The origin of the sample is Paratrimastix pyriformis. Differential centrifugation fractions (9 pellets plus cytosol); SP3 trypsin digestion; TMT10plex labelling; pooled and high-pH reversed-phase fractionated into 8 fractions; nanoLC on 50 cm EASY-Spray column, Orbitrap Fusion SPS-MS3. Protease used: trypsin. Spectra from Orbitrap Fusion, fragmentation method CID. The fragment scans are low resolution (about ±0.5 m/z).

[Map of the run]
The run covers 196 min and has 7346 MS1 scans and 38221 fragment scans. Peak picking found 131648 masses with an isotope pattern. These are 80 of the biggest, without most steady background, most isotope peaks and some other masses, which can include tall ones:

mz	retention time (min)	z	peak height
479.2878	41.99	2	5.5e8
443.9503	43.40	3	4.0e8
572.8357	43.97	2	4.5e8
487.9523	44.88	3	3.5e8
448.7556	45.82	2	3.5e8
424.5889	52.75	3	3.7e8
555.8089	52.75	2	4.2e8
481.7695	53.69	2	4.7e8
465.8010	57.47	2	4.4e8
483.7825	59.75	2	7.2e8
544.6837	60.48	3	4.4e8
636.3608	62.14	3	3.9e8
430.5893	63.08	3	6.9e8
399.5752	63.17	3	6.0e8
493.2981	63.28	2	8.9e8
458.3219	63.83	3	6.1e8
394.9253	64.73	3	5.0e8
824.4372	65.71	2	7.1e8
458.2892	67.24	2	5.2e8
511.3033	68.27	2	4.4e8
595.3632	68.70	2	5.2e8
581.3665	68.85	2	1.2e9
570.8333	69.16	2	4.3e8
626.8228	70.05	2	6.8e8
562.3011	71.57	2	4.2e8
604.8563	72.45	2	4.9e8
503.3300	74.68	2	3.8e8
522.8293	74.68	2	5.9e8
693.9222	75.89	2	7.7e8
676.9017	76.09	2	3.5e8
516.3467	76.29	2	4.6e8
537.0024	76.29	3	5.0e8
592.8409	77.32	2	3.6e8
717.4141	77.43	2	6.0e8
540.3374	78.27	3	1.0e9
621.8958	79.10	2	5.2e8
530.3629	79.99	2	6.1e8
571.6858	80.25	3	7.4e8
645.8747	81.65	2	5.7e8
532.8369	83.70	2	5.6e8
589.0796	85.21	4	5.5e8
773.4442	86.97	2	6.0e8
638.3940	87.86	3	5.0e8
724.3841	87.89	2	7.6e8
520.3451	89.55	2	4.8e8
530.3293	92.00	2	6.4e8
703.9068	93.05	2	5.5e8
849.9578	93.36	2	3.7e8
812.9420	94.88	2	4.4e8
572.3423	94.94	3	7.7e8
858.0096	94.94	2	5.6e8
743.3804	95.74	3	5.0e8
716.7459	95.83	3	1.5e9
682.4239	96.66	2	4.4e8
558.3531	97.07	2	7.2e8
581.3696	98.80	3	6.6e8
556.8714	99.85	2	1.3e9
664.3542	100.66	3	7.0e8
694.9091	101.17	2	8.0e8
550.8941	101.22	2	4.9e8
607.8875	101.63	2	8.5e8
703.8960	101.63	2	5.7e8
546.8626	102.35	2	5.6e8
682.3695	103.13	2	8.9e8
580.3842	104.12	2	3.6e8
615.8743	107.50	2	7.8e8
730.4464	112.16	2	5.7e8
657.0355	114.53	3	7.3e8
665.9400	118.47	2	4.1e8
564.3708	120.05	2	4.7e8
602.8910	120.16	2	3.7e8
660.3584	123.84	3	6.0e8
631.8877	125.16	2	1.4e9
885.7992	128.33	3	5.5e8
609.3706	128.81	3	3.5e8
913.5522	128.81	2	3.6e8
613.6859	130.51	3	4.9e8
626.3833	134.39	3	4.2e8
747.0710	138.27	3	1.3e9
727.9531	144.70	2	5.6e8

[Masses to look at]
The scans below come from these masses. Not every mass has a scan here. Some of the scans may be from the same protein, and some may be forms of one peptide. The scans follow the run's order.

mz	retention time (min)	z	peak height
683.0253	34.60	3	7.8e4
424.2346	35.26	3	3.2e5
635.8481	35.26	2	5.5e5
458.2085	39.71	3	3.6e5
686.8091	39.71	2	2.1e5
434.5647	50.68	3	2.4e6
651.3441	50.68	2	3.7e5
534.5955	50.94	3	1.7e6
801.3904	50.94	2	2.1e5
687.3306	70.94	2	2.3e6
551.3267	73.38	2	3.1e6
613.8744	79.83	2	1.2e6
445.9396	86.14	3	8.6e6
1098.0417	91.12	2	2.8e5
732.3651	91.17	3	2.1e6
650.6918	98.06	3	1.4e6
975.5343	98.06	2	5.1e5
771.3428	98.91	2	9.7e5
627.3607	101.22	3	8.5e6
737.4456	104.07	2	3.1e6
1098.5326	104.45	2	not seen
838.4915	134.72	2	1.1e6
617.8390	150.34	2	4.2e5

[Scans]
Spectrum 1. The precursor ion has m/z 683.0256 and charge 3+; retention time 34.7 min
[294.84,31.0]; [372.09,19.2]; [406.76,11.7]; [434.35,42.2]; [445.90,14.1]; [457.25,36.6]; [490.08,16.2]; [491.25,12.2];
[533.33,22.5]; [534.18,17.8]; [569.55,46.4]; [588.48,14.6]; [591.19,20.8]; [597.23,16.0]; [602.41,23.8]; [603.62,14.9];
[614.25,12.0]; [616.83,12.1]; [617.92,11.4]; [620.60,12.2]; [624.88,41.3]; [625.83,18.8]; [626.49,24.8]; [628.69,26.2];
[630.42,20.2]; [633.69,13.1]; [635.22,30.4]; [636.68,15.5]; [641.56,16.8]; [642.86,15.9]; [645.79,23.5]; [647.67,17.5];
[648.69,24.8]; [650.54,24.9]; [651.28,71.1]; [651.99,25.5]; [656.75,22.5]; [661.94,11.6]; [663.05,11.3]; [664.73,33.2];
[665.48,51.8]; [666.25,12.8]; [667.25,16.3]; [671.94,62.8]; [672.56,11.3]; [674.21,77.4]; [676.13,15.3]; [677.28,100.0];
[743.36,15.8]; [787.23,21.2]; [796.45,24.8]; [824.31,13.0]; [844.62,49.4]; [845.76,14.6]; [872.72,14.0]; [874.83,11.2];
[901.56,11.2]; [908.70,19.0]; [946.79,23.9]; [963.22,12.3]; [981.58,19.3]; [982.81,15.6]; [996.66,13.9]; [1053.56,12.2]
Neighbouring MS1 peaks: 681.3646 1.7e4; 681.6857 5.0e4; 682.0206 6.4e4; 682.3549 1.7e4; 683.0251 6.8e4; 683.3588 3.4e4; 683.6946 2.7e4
Matched peaks:
mz,ion
457.25,y(4)
743.36,y(7)
981.58,y(9)
591.19,y(11)++
626.49,y(12)++
796.45,b(6)
602.41,b(10)++
908.70,b(16)++
597.23,b(4) or y(6)-H2O
844.62,b(15)++ or y(8)
677.28,p-H2O+++
Proposed peptides: {"(+229.16)-AAPQAQAQAHTQSAPQGR": "very high, 99%"}
Protein: Conserved oligomeric Golgi complex subunit 1 (COG1) (PAPYR_441, A0ABQ8V0K5)

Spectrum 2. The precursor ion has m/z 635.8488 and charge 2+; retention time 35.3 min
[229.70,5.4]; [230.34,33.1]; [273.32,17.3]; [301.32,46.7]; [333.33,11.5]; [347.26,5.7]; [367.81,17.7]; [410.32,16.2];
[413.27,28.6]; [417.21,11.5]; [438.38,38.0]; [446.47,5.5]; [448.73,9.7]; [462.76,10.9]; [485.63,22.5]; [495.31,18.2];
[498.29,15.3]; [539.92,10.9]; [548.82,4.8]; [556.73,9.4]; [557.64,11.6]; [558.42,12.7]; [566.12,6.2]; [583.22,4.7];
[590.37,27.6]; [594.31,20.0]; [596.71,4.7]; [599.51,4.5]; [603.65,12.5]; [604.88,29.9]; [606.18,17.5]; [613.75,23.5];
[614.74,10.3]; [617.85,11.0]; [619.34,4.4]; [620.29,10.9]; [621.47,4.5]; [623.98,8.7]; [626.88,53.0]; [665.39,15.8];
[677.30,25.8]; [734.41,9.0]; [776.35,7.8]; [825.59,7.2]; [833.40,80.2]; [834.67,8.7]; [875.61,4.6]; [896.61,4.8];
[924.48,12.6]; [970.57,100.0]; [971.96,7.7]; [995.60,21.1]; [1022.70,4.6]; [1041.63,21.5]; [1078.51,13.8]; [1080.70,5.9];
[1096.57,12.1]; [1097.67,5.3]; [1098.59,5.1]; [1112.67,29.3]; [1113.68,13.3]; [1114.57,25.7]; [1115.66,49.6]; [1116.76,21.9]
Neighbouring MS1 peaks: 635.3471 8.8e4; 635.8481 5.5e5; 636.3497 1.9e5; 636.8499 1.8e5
Matched peaks:
mz,ion
347.26,y(3)
446.47,y(4)
606.18,y(5)
677.30,y(6)
776.35,y(7)
833.40,y(8)
417.21,y(8)++
970.57,y(9)
301.32,b(1)
438.38,b(2)
495.31,b(3)
594.31,b(4)
665.39,b(5)
333.33,b(5)++
825.59,b(6)
924.48,b(7)
995.60,b(8)
1096.57,b(9)
548.82,b(9)++
1078.51,b(9)-H2O
273.32,a(1)
410.32,a(2)
896.61,a(7)
626.88,p-H2O++
1097.67,b(9) iso1
Proposed peptides: {"(+229.16)-AHGVAC(+57.02)VATR": "very high, 99%"}
Protein: Conserved oligomeric Golgi complex subunit 1 (COG1) (PAPYR_441, A0ABQ8V0K5)

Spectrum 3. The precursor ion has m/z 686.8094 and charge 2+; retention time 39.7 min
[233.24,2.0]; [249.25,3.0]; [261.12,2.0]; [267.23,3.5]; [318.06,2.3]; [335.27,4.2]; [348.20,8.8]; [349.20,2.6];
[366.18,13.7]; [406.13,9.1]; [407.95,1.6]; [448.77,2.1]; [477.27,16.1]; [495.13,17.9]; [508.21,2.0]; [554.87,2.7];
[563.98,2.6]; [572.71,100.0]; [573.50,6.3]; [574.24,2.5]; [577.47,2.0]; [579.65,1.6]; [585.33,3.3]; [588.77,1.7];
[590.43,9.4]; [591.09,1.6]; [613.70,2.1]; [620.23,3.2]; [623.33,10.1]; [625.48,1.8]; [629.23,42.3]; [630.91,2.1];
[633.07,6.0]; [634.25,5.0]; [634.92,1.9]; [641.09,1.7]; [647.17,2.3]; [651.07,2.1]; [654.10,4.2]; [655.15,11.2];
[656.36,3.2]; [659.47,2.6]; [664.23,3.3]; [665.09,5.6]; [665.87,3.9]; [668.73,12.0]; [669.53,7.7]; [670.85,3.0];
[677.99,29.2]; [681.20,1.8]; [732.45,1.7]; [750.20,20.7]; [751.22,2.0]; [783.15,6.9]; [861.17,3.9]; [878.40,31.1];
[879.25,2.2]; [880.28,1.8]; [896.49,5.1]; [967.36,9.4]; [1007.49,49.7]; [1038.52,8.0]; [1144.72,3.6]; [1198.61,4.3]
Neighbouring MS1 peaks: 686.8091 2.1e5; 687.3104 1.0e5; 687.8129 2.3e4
Matched peaks:
mz,ion
335.27,y(2)
406.13,y(3)
590.43,y(5)
750.20,y(6)
878.40,y(7)
1007.49,y(8)
1144.72,y(9)
572.71,y(9)++
629.23,y(10)++
366.18,b(3)
495.13,b(4)
623.33,b(5)
783.15,b(6)
896.49,b(7)
967.36,b(8)
1038.52,b(9)
1198.61,b(10)
318.06,y(2)-NH3
348.20,b(3)-H2O
477.27,y(4) or b(4)-H2O
677.99,p-H2O++
751.22,y(6) iso1
Proposed peptides: {"DIHEQC(+57.02)LAAC(+57.02)R": "very high, 99%"}
Protein: Glutamate dehydrogenase (PAPYR_6291, A0ABQ8UHX7)

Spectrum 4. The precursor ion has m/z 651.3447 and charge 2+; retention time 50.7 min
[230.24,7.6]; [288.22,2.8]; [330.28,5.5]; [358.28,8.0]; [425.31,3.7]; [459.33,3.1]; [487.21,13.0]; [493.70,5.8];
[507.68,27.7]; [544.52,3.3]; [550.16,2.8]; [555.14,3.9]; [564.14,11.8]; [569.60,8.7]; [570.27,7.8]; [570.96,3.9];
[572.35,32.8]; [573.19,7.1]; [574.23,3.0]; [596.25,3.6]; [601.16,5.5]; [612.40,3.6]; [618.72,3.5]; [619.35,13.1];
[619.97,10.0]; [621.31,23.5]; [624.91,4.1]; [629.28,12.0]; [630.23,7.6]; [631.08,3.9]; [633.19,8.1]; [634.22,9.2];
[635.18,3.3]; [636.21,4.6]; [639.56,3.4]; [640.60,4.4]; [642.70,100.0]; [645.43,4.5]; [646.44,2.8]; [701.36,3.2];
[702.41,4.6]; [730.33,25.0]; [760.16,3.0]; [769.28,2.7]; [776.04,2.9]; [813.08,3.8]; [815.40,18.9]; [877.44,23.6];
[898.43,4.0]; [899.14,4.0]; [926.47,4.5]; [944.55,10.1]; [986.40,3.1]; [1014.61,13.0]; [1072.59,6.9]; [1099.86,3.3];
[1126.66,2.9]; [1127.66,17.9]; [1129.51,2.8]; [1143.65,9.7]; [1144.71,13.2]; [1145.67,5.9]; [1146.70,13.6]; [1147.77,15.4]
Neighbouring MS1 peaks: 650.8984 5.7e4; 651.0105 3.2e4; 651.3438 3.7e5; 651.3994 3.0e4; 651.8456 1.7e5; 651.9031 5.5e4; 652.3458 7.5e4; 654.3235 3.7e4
Matched peaks:
mz,ion
288.22,y(2)
425.31,y(3)
572.35,y(4)
701.36,y(5)
815.40,y(6)
944.55,y(7)
358.28,b(1)
487.21,b(2)
730.33,b(4)
877.44,b(5)
1014.61,b(6)
507.68,b(6)++
1127.66,b(7)
926.47,y(7)-H2O
330.28,a(1)
459.33,a(2)
702.41,a(4)
642.70,p-H2O++
573.19,y(4) iso1
Proposed peptides: {"(+229.16)-QENEFHLR": "very high, 99%"}
Protein: Splicing factor Cactin (PAPYR_9748, A0ABQ8UEU6)

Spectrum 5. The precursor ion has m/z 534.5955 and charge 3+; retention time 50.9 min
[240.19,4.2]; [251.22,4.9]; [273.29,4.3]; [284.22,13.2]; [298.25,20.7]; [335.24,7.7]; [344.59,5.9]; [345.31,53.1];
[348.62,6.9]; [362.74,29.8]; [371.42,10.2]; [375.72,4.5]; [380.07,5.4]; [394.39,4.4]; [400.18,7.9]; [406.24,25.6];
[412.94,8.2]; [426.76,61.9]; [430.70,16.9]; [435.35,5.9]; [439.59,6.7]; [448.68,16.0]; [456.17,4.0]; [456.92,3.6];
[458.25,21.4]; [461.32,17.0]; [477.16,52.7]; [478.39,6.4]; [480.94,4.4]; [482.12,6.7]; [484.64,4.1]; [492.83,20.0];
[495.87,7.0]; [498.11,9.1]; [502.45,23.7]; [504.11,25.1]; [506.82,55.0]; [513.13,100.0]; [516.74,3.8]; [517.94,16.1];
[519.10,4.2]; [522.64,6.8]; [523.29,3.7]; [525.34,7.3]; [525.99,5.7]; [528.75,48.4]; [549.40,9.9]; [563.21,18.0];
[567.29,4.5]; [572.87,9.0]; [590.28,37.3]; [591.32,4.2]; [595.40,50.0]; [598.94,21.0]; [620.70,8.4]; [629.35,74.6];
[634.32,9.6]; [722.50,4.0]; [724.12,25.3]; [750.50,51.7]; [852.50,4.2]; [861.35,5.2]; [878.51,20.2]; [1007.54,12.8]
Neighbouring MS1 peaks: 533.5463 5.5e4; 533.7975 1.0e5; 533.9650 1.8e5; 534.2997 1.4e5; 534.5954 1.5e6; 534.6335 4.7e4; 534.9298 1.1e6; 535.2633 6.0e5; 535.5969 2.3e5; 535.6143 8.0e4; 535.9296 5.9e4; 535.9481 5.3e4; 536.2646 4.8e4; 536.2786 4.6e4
Against scan 3, the neutral mass is about 229.16 Da heavier. Recurring here: that scan's y(2), y(3), y(5), y(6), y(7), y(8), y(9)++ and y(10)++. Shifted by that mass: that scan's b(3) to 595.40, b(5) to 852.50.
Matched peaks:
mz,ion
335.24,y(2)
406.24,y(3)
477.16,y(4)
590.28,y(5)
750.50,y(6)
375.72,y(6)++
878.51,y(7)
1007.54,y(8)
504.11,y(8)++
572.87,y(9)++
629.35,y(10)++
345.31,b(1)
458.25,b(2)
595.40,b(3)
298.25,b(3)++
362.74,b(4)++
852.50,b(5)
426.76,b(5)++
506.82,b(6)++
563.21,b(7)++
598.94,b(8)++
634.32,b(9)++
528.75,p-H2O+++
591.32,y(5) iso1
Proposed peptides: {"(+229.16)-DIHEQC(+57.02)LAAC(+57.02)R": "very high, 99%"}
Protein: Glutamate dehydrogenase (PAPYR_6291, A0ABQ8UHX7)

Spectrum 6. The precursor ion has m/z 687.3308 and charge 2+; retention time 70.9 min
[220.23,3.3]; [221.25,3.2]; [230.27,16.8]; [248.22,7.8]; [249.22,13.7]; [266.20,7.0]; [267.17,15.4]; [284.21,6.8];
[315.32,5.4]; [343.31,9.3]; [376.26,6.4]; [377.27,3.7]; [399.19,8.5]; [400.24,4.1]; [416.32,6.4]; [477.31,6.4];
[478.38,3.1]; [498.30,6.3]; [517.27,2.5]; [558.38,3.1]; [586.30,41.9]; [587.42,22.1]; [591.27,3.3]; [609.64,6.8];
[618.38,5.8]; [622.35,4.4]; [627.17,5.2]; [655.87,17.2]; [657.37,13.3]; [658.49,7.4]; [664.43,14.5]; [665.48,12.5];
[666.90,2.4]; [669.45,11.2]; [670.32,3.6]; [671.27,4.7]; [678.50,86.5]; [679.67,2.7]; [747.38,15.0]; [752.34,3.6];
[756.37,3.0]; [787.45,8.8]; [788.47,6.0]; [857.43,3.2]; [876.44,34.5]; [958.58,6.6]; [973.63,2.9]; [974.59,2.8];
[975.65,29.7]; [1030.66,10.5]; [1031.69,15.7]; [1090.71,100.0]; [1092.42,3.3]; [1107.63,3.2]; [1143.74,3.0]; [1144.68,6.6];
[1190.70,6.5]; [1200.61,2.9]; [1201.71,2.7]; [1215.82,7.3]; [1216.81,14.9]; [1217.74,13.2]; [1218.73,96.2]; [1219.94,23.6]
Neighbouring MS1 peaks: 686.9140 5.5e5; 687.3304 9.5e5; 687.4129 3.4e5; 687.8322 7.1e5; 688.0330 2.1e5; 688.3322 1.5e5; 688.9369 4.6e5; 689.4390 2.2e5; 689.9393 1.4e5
Matched peaks:
mz,ion
284.21,y(2)
399.19,y(3)
498.30,y(4)
756.37,y(6)
857.43,y(7)
958.58,y(8)
416.32,b(1)
517.27,b(2)
618.38,b(3)
747.38,b(4)
876.44,b(5)
975.65,b(6)
1090.71,b(7)
1218.73,b(8)
266.20,y(2)-H2O
267.17,y(2)-NH3
1200.61,b(8)-H2O
1190.70,a(8)
678.50,p-H2O++
Proposed peptides: {"(+229.16)-WTTEEVDQH": "very high, 99%"}
Protein: Glutamate dehydrogenase (PAPYR_6291, A0ABQ8UHX7)

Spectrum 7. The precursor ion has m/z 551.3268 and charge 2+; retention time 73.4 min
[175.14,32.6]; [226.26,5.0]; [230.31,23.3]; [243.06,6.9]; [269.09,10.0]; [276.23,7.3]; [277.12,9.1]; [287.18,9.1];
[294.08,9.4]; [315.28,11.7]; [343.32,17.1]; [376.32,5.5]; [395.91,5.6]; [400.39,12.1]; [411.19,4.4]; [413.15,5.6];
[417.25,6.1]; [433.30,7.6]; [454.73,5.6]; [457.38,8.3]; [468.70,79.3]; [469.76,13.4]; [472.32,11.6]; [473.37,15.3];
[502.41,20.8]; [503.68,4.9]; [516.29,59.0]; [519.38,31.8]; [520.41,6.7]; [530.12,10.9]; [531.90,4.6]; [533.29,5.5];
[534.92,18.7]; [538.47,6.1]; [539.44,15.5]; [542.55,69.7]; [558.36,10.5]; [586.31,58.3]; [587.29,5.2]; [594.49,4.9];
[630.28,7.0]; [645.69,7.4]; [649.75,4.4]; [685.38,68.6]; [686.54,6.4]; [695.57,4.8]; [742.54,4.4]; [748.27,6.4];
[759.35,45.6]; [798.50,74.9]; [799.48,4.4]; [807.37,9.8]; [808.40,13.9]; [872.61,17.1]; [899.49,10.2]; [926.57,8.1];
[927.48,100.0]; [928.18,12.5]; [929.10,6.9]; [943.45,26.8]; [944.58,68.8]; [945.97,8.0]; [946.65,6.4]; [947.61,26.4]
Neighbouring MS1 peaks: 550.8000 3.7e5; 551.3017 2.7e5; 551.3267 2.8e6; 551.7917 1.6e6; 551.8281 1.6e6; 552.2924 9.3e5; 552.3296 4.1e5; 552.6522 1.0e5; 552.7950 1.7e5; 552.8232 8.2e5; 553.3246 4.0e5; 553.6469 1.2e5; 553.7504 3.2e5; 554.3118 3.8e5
Matched peaks:
mz,ion
175.14,y(1)
417.25,y(3)
516.29,y(4)
759.35,y(6)
343.32,b(1)
457.38,b(2)
586.31,b(3)
685.38,b(4)
798.50,b(5)
927.48,b(6)
287.18,y(2)-NH3
315.28,a(1)
558.36,a(3)
899.49,a(6)
542.55,p-H2O++
587.29,b(3) iso1
686.54,b(4) iso1
799.48,b(5) iso1
Proposed peptides: {"(+229.16)-INEVIER": "very high, 99%"}
Protein: Charged multivesicular body protein 6 (PAPYR_4089, A0ABQ8UKF6)

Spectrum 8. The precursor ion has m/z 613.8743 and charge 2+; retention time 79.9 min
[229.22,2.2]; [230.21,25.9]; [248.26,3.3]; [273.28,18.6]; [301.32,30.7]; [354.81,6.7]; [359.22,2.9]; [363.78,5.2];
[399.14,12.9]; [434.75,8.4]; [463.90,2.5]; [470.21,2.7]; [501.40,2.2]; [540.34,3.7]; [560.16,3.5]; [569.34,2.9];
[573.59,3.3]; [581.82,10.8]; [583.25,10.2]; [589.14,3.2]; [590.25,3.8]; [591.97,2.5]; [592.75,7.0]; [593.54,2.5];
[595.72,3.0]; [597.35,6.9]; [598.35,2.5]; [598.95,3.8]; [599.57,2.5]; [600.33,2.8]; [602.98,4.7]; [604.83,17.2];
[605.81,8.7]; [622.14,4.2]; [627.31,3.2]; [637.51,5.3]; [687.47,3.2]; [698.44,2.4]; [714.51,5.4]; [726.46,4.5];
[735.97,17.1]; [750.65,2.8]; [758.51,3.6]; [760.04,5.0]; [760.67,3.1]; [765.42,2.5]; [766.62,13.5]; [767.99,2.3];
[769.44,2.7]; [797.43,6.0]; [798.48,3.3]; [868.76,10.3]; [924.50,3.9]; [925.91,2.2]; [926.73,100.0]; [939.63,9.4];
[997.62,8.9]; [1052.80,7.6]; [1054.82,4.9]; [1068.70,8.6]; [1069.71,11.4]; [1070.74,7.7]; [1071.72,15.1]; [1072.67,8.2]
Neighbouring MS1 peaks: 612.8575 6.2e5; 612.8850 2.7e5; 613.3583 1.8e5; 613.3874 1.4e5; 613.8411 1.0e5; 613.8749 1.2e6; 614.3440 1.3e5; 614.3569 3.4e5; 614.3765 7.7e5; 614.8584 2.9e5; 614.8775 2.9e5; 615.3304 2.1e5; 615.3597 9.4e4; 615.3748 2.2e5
Matched peaks:
mz,ion
359.22,y(3)
501.40,y(5)
687.47,y(7)
758.51,y(8)
926.73,y(10)
301.32,b(1)
540.34,b(4)
726.46,b(6)
868.76,b(8)
939.63,b(9)
1052.80,b(10)
273.28,a(1)
604.83,p-H2O++
Proposed peptides: {"(+229.16)-APAASVAAALR": "very high, 99%"}
Protein: Conserved oligomeric Golgi complex subunit 1 (COG1) (PAPYR_441, A0ABQ8V0K5)

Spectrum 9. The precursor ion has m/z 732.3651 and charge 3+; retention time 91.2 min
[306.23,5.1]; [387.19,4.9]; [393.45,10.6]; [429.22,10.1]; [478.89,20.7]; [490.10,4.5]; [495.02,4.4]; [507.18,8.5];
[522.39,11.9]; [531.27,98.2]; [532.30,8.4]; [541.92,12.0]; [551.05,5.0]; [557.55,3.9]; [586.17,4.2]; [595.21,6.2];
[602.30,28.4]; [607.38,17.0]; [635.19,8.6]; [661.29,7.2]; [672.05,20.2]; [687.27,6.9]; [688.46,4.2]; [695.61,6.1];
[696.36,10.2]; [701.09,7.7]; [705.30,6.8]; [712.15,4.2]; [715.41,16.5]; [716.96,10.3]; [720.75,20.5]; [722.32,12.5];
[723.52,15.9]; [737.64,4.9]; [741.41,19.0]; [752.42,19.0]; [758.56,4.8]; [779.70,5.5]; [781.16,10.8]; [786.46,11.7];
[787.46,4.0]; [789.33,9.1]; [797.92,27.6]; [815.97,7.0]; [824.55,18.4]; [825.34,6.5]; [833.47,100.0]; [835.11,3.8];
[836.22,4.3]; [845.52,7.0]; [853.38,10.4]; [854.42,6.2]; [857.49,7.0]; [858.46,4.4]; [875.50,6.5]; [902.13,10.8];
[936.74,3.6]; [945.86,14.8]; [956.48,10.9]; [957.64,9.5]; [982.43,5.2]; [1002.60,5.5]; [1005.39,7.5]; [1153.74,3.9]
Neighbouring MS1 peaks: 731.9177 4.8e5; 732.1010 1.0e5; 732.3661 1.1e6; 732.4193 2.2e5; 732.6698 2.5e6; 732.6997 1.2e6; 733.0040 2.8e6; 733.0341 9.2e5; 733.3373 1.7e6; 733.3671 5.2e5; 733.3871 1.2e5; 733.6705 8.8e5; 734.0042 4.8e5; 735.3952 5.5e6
Matched peaks:
mz,ion
306.23,y(2)
507.18,y(4)
635.19,y(5)
722.32,y(6)
853.38,y(7)
982.43,y(8)
687.27,b(6)
786.46,b(7)
857.49,b(8)
429.22,b(8)++
956.48,b(9)
478.89,b(9)++
522.39,b(10)++
551.05,b(11)++
607.38,b(12)++
672.05,b(13)++
781.16,b(15)++
902.13,b(17)++
945.86,b(18)++
696.36,y(13)-H2O++
541.92,b(11)-H2O++
787.46,b(7) iso1
854.42,y(7) iso1
858.46,b(8) iso1
Proposed peptides: {"(+229.16)-ASNAGGVAVSGLEMSQNSMR": "high, 90%"}
Protein: Glutamate dehydrogenase (PAPYR_6291, A0ABQ8UHX7)

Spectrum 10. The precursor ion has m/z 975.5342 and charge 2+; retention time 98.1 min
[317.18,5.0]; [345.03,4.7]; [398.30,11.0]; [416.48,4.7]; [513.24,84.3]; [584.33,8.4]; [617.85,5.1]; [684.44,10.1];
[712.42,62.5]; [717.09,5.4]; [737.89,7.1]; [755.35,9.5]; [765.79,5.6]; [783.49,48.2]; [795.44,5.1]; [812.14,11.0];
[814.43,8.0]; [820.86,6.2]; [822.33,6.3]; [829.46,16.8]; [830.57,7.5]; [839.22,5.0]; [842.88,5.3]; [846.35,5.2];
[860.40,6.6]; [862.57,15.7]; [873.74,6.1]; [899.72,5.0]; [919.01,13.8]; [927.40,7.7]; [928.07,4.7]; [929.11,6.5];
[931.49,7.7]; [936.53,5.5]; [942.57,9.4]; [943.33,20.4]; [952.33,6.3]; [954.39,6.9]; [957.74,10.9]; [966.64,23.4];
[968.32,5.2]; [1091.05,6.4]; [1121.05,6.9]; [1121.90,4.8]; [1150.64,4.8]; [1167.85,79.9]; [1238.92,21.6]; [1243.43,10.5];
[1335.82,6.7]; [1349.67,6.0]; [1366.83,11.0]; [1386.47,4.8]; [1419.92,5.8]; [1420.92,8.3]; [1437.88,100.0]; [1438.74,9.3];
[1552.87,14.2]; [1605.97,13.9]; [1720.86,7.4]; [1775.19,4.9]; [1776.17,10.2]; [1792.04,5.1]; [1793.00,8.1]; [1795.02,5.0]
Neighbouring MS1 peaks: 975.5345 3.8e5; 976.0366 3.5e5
Matched peaks:
mz,ion
829.46,y(9)
942.57,y(10)
1167.85,y(12)
1238.92,y(13)
1366.83,y(14)
1437.88,y(15)
1552.87,y(16)
398.30,b(2)
513.24,b(3)
584.33,b(4)
712.42,b(5)
783.49,b(6)
1605.97,b(15)
1776.17,b(17)
1419.92,y(15)-H2O
862.57,b(7)-H2O
684.44,a(5)
755.35,a(6) or y(8)-NH3
966.64,p-H2O++
830.57,y(9) iso1
1438.74,y(15) iso1
Proposed peptides: {"(+229.16)-PADAQAPQLGGGLAEVAR": "very high, 99%"}
Protein: Nucleolar pre-ribosomal-associated protein 1 (PAPYR_2787, A0ABQ8UR54)

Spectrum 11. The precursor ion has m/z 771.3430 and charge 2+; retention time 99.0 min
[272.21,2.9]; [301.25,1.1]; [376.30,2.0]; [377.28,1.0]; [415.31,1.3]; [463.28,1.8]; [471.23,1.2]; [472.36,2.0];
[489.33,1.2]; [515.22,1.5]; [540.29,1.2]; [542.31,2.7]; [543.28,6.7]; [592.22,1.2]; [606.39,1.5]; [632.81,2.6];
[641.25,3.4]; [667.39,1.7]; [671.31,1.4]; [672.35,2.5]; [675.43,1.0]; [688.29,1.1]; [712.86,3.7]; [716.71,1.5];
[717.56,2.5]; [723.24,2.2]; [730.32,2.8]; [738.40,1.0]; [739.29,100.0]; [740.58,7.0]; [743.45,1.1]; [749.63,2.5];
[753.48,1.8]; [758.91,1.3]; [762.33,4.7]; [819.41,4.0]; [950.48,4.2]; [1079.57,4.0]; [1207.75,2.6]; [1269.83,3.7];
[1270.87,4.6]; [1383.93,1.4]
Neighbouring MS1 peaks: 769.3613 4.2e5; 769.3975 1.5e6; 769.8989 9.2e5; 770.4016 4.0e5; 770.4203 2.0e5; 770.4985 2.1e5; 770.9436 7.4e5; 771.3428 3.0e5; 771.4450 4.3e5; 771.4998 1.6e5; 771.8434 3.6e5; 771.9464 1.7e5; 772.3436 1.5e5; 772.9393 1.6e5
Matched peaks:
mz,ion
463.28,y(4)
723.24,y(6)
489.33,b(2)
819.41,b(5)
950.48,b(6)
1079.57,b(7)
1207.75,b(8)
472.36,b(2)-NH3
301.25,a(1)
762.33,p-H2O++
Proposed peptides: {"(+229.16)-VC(+57.02)QAMMEQGC(+57.02)V": "high, 90%"}
Protein: Glutamate dehydrogenase (PAPYR_6291, A0ABQ8UHX7)

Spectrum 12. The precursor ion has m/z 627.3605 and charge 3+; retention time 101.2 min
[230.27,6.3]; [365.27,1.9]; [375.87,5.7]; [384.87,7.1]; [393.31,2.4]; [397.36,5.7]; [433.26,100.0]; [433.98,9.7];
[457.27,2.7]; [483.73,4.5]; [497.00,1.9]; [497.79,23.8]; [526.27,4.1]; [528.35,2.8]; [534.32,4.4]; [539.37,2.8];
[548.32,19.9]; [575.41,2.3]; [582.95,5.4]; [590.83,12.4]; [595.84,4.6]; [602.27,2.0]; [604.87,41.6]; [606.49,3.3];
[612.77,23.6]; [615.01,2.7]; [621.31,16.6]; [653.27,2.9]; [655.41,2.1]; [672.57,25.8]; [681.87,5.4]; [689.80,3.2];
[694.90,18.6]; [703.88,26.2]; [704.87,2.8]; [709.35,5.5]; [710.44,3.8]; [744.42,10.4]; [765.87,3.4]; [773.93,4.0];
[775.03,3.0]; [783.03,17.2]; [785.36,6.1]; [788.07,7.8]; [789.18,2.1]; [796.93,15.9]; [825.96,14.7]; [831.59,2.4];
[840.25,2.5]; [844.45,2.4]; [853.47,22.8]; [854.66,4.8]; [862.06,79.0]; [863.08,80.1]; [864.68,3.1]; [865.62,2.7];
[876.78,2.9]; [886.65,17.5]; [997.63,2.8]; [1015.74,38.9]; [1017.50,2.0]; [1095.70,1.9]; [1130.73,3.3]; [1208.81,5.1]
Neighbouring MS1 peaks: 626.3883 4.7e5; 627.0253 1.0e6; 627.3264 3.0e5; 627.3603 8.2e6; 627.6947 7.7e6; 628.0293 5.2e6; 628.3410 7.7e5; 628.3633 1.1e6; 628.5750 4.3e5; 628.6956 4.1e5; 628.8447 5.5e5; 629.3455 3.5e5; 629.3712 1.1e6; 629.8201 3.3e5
Matched peaks:
mz,ion
575.41,y(4)
672.57,y(5)
886.65,y(7)
1015.74,y(8)
1130.73,y(9)
744.42,y(10)++
375.87,b(2)++
433.26,b(3)++
497.79,b(4)++
1095.70,b(5)
548.32,b(5)++
1208.81,b(6)
604.87,b(6)++
703.88,b(8)++
796.93,b(9)++
853.47,b(10)++
694.90,b(8)-H2O++
Proposed peptides: {"(+229.16)-YK(+229.16)DETLPTWLR": "very high, 99%"}
Protein: Charged multivesicular body protein 6 (PAPYR_4089, A0ABQ8UKF6)

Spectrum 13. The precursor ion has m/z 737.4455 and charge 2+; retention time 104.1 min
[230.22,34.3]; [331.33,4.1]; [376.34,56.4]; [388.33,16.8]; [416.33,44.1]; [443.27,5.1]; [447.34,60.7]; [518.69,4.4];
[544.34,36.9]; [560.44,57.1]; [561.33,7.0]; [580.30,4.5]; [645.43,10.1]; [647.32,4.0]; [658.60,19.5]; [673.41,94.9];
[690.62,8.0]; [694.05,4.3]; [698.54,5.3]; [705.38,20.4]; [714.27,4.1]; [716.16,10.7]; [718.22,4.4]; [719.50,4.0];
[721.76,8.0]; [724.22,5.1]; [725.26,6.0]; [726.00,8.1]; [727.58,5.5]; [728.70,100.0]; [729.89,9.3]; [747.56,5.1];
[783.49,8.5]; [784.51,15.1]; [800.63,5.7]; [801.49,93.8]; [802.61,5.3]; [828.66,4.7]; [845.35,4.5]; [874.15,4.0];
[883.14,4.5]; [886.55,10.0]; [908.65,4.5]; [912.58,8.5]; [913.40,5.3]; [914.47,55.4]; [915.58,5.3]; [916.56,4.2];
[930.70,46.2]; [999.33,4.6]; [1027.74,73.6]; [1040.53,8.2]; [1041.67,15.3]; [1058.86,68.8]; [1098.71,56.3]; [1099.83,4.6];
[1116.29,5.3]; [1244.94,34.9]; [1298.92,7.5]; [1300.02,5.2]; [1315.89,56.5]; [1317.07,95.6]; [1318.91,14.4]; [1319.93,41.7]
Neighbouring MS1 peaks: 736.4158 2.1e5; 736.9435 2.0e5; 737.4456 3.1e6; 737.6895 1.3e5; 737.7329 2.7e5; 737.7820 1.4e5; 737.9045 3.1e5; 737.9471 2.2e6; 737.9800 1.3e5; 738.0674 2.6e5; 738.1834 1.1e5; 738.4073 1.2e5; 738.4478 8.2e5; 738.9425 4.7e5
Matched peaks:
mz,ion
376.34,y(1)
447.34,y(2)
560.44,y(3)
930.70,y(6)
1058.86,y(7)
416.33,b(1)
544.34,b(2)
673.41,b(3)
914.47,b(5)
1027.74,b(6)
1098.71,b(7)
912.58,y(6)-H2O
1041.67,y(7)-NH3
783.49,b(4)-H2O
388.33,a(1)
645.43,a(3)
886.55,a(5)
784.51,b(4)-NH3 or y(5)-NH3
801.49,b(4) or y(5)
728.70,p-H2O++
561.33,y(3) iso1
913.40,y(6)-H2O iso1
915.58,b(5) iso1
1099.83,b(7) iso1
Proposed peptides: {"(+229.16)-WQEQLLAK(+229.16)": "very high, 99%"}
Protein: Charged multivesicular body protein 6 (PAPYR_4089, A0ABQ8UKF6)

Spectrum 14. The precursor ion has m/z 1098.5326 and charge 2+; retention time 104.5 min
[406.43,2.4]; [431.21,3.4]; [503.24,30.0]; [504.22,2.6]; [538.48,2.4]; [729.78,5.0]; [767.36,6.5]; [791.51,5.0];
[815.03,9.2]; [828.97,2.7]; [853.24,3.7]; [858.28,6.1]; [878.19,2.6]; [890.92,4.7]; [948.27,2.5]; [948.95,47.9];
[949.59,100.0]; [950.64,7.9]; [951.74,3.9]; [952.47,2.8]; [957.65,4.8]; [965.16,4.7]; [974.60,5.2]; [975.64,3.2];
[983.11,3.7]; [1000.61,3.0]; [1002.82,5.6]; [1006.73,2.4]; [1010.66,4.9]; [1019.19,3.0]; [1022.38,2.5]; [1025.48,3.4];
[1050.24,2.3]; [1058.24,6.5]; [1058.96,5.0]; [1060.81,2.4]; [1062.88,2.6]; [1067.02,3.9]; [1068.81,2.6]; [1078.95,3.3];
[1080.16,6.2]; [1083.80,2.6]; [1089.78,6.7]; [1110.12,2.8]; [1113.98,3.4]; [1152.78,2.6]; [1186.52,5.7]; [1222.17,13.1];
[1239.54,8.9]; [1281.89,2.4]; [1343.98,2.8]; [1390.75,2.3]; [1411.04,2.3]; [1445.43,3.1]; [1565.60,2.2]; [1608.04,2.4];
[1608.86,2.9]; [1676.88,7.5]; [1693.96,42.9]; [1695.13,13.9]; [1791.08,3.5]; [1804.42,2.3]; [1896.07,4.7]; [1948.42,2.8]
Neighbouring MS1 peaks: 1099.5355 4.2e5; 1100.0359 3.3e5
Matched peaks:
mz,ion
853.24,y(7)
1239.54,y(11)
1693.96,y(17)
1896.07,y(19)
503.24,b(3)
957.65,b(9)
1676.88,y(17)-NH3
1089.78,p-H2O++
504.22,b(3) iso1
1695.13,y(17) iso1
Proposed peptides: {"(+229.16)-ASN(+0.98)AGGVAVSGLEMSQNSMR": "low, 40%", "another sequence or form": "low, 60%"}
Protein: Glutamate dehydrogenase (PAPYR_6291, A0ABQ8UHX7), if the peptide is right

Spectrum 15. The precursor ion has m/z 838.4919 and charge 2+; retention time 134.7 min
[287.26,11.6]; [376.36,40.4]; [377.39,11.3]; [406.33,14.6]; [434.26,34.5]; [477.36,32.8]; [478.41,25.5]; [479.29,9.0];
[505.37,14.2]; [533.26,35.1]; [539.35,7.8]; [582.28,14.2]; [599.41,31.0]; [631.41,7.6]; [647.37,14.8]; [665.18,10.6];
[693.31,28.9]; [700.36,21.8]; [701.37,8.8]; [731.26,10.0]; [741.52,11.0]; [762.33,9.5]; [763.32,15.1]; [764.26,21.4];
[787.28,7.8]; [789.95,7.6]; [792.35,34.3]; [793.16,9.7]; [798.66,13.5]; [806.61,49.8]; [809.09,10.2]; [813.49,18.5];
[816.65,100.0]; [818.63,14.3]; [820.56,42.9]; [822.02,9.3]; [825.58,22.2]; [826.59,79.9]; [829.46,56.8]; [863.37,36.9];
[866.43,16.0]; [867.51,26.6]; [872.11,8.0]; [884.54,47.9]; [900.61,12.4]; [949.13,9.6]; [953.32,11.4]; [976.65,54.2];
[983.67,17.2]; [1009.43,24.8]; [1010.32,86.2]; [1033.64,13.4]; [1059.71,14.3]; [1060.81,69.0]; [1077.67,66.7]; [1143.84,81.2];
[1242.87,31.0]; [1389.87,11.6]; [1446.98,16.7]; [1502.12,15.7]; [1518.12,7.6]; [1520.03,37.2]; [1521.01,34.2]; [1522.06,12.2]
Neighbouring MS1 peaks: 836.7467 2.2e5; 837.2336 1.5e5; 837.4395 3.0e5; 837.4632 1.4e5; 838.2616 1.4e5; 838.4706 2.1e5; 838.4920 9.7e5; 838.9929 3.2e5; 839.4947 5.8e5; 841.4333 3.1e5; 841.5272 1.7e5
Matched peaks:
mz,ion
599.41,y(5)
700.36,y(6)
813.49,y(7)
884.54,y(8)
983.67,y(9)
1143.84,y(10)
1242.87,y(11)
1389.87,y(12)
287.26,b(1)
434.26,b(2)
533.26,b(3)
693.31,b(4)
792.35,b(5)
863.37,b(6)
976.65,b(7)
1077.67,b(8)
582.28,y(5)-NH3
867.51,y(8)-NH3
1059.71,b(8)-H2O
406.33,a(2)
505.37,a(3)
829.46,p-H2O++
701.37,y(6) iso1
793.16,b(5) iso1
Proposed peptides: {"(+229.16)-GFVC(+57.02)VALTPTILR": "very high, 99%"}
Protein: 16S rRNA (uracil(1498)-N(3))-methyltransferase (PAPYR_1852, A0ABQ8UVY9)

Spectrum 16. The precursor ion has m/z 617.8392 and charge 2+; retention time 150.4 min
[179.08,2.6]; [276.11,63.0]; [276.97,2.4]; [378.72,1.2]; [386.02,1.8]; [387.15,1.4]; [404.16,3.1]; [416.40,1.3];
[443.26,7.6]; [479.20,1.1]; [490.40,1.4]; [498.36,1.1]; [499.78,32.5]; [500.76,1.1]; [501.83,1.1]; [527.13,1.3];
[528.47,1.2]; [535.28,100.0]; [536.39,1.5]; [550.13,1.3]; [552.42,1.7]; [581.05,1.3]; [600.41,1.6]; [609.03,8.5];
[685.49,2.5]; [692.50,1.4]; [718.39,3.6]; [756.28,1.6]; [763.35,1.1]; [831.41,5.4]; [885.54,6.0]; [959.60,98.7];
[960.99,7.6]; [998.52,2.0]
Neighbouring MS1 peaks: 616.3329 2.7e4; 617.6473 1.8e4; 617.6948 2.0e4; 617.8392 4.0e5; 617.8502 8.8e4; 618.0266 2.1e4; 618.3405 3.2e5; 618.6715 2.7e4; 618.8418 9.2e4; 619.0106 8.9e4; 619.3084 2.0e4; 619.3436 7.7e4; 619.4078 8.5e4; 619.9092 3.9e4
Matched peaks: -
Proposed peptides: none found

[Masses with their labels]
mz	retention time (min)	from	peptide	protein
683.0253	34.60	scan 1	(+229.16)-AAPQAQAQAHTQSAPQGR	Conserved oligomeric Golgi complex subunit 1 (COG1) (A0ABQ8V0K5)
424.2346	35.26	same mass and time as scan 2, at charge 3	(+229.16)-AHGVAC(+57.02)VATR	Conserved oligomeric Golgi complex subunit 1 (COG1) (A0ABQ8V0K5)
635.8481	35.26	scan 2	(+229.16)-AHGVAC(+57.02)VATR	Conserved oligomeric Golgi complex subunit 1 (COG1) (A0ABQ8V0K5)
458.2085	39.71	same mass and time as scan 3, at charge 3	DIHEQC(+57.02)LAAC(+57.02)R	Glutamate dehydrogenase (A0ABQ8UHX7)
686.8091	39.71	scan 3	DIHEQC(+57.02)LAAC(+57.02)R	Glutamate dehydrogenase (A0ABQ8UHX7)
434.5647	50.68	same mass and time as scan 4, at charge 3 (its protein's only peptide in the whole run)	(+229.16)-QENEFHLR	Splicing factor Cactin (A0ABQ8UEU6) (rests on one peptide)
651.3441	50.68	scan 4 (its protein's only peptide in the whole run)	(+229.16)-QENEFHLR	Splicing factor Cactin (A0ABQ8UEU6) (rests on one peptide)
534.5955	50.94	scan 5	(+229.16)-DIHEQC(+57.02)LAAC(+57.02)R	Glutamate dehydrogenase (A0ABQ8UHX7)
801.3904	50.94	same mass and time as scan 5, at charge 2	(+229.16)-DIHEQC(+57.02)LAAC(+57.02)R	Glutamate dehydrogenase (A0ABQ8UHX7)
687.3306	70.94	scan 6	(+229.16)-WTTEEVDQH	Glutamate dehydrogenase (A0ABQ8UHX7)
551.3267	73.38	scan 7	(+229.16)-INEVIER	Charged multivesicular body protein 6 (A0ABQ8UKF6)
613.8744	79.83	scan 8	(+229.16)-APAASVAAALR	Conserved oligomeric Golgi complex subunit 1 (COG1) (A0ABQ8V0K5)
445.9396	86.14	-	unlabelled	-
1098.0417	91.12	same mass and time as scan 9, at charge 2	(+229.16)-ASNAGGVAVSGLEMSQNSMR	Glutamate dehydrogenase (A0ABQ8UHX7)
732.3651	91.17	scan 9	(+229.16)-ASNAGGVAVSGLEMSQNSMR	Glutamate dehydrogenase (A0ABQ8UHX7)
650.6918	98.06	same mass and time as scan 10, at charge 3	(+229.16)-PADAQAPQLGGGLAEVAR	Nucleolar pre-ribosomal-associated protein 1 (A0ABQ8UR54)
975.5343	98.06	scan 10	(+229.16)-PADAQAPQLGGGLAEVAR	Nucleolar pre-ribosomal-associated protein 1 (A0ABQ8UR54)
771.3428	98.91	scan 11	(+229.16)-VC(+57.02)QAMMEQGC(+57.02)V	Glutamate dehydrogenase (A0ABQ8UHX7)
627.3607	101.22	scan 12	(+229.16)-YK(+229.16)DETLPTWLR	Charged multivesicular body protein 6 (A0ABQ8UKF6)
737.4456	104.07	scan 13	(+229.16)-WQEQLLAK(+229.16)	Charged multivesicular body protein 6 (A0ABQ8UKF6)
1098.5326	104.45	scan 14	(+229.16)-ASN(+0.98)AGGVAVSGLEMSQNSMR (only a guess)	Glutamate dehydrogenase (A0ABQ8UHX7), if the peptide is right
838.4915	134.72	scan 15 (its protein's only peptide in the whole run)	(+229.16)-GFVC(+57.02)VALTPTILR	16S rRNA (uracil(1498)-N(3))-methyltransferase (A0ABQ8UVY9) (rests on one peptide)
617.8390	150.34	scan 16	unlabelled	-

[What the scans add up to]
- Scans 1, 2 and 8: 3 peptides of Conserved oligomeric Golgi complex subunit 1 (COG1) (PAPYR_441, A0ABQ8V0K5). These scans cover residues 240-250, 317-334 and 920-929 of its 1078 residues.
- Scans 3, 5, 6, 9 and 11: 4 peptides of Glutamate dehydrogenase (PAPYR_6291, A0ABQ8UHX7). These scans cover residues 370-389, 392-400, 407-417 and 437-447 of its 447 residues. Scan 14 may belong here too.
- Scans 7, 12 and 13: 3 peptides of Charged multivesicular body protein 6 (PAPYR_4089, A0ABQ8UKF6). These scans cover residues 120-130, 227-233 and 259-266 of its 409 residues.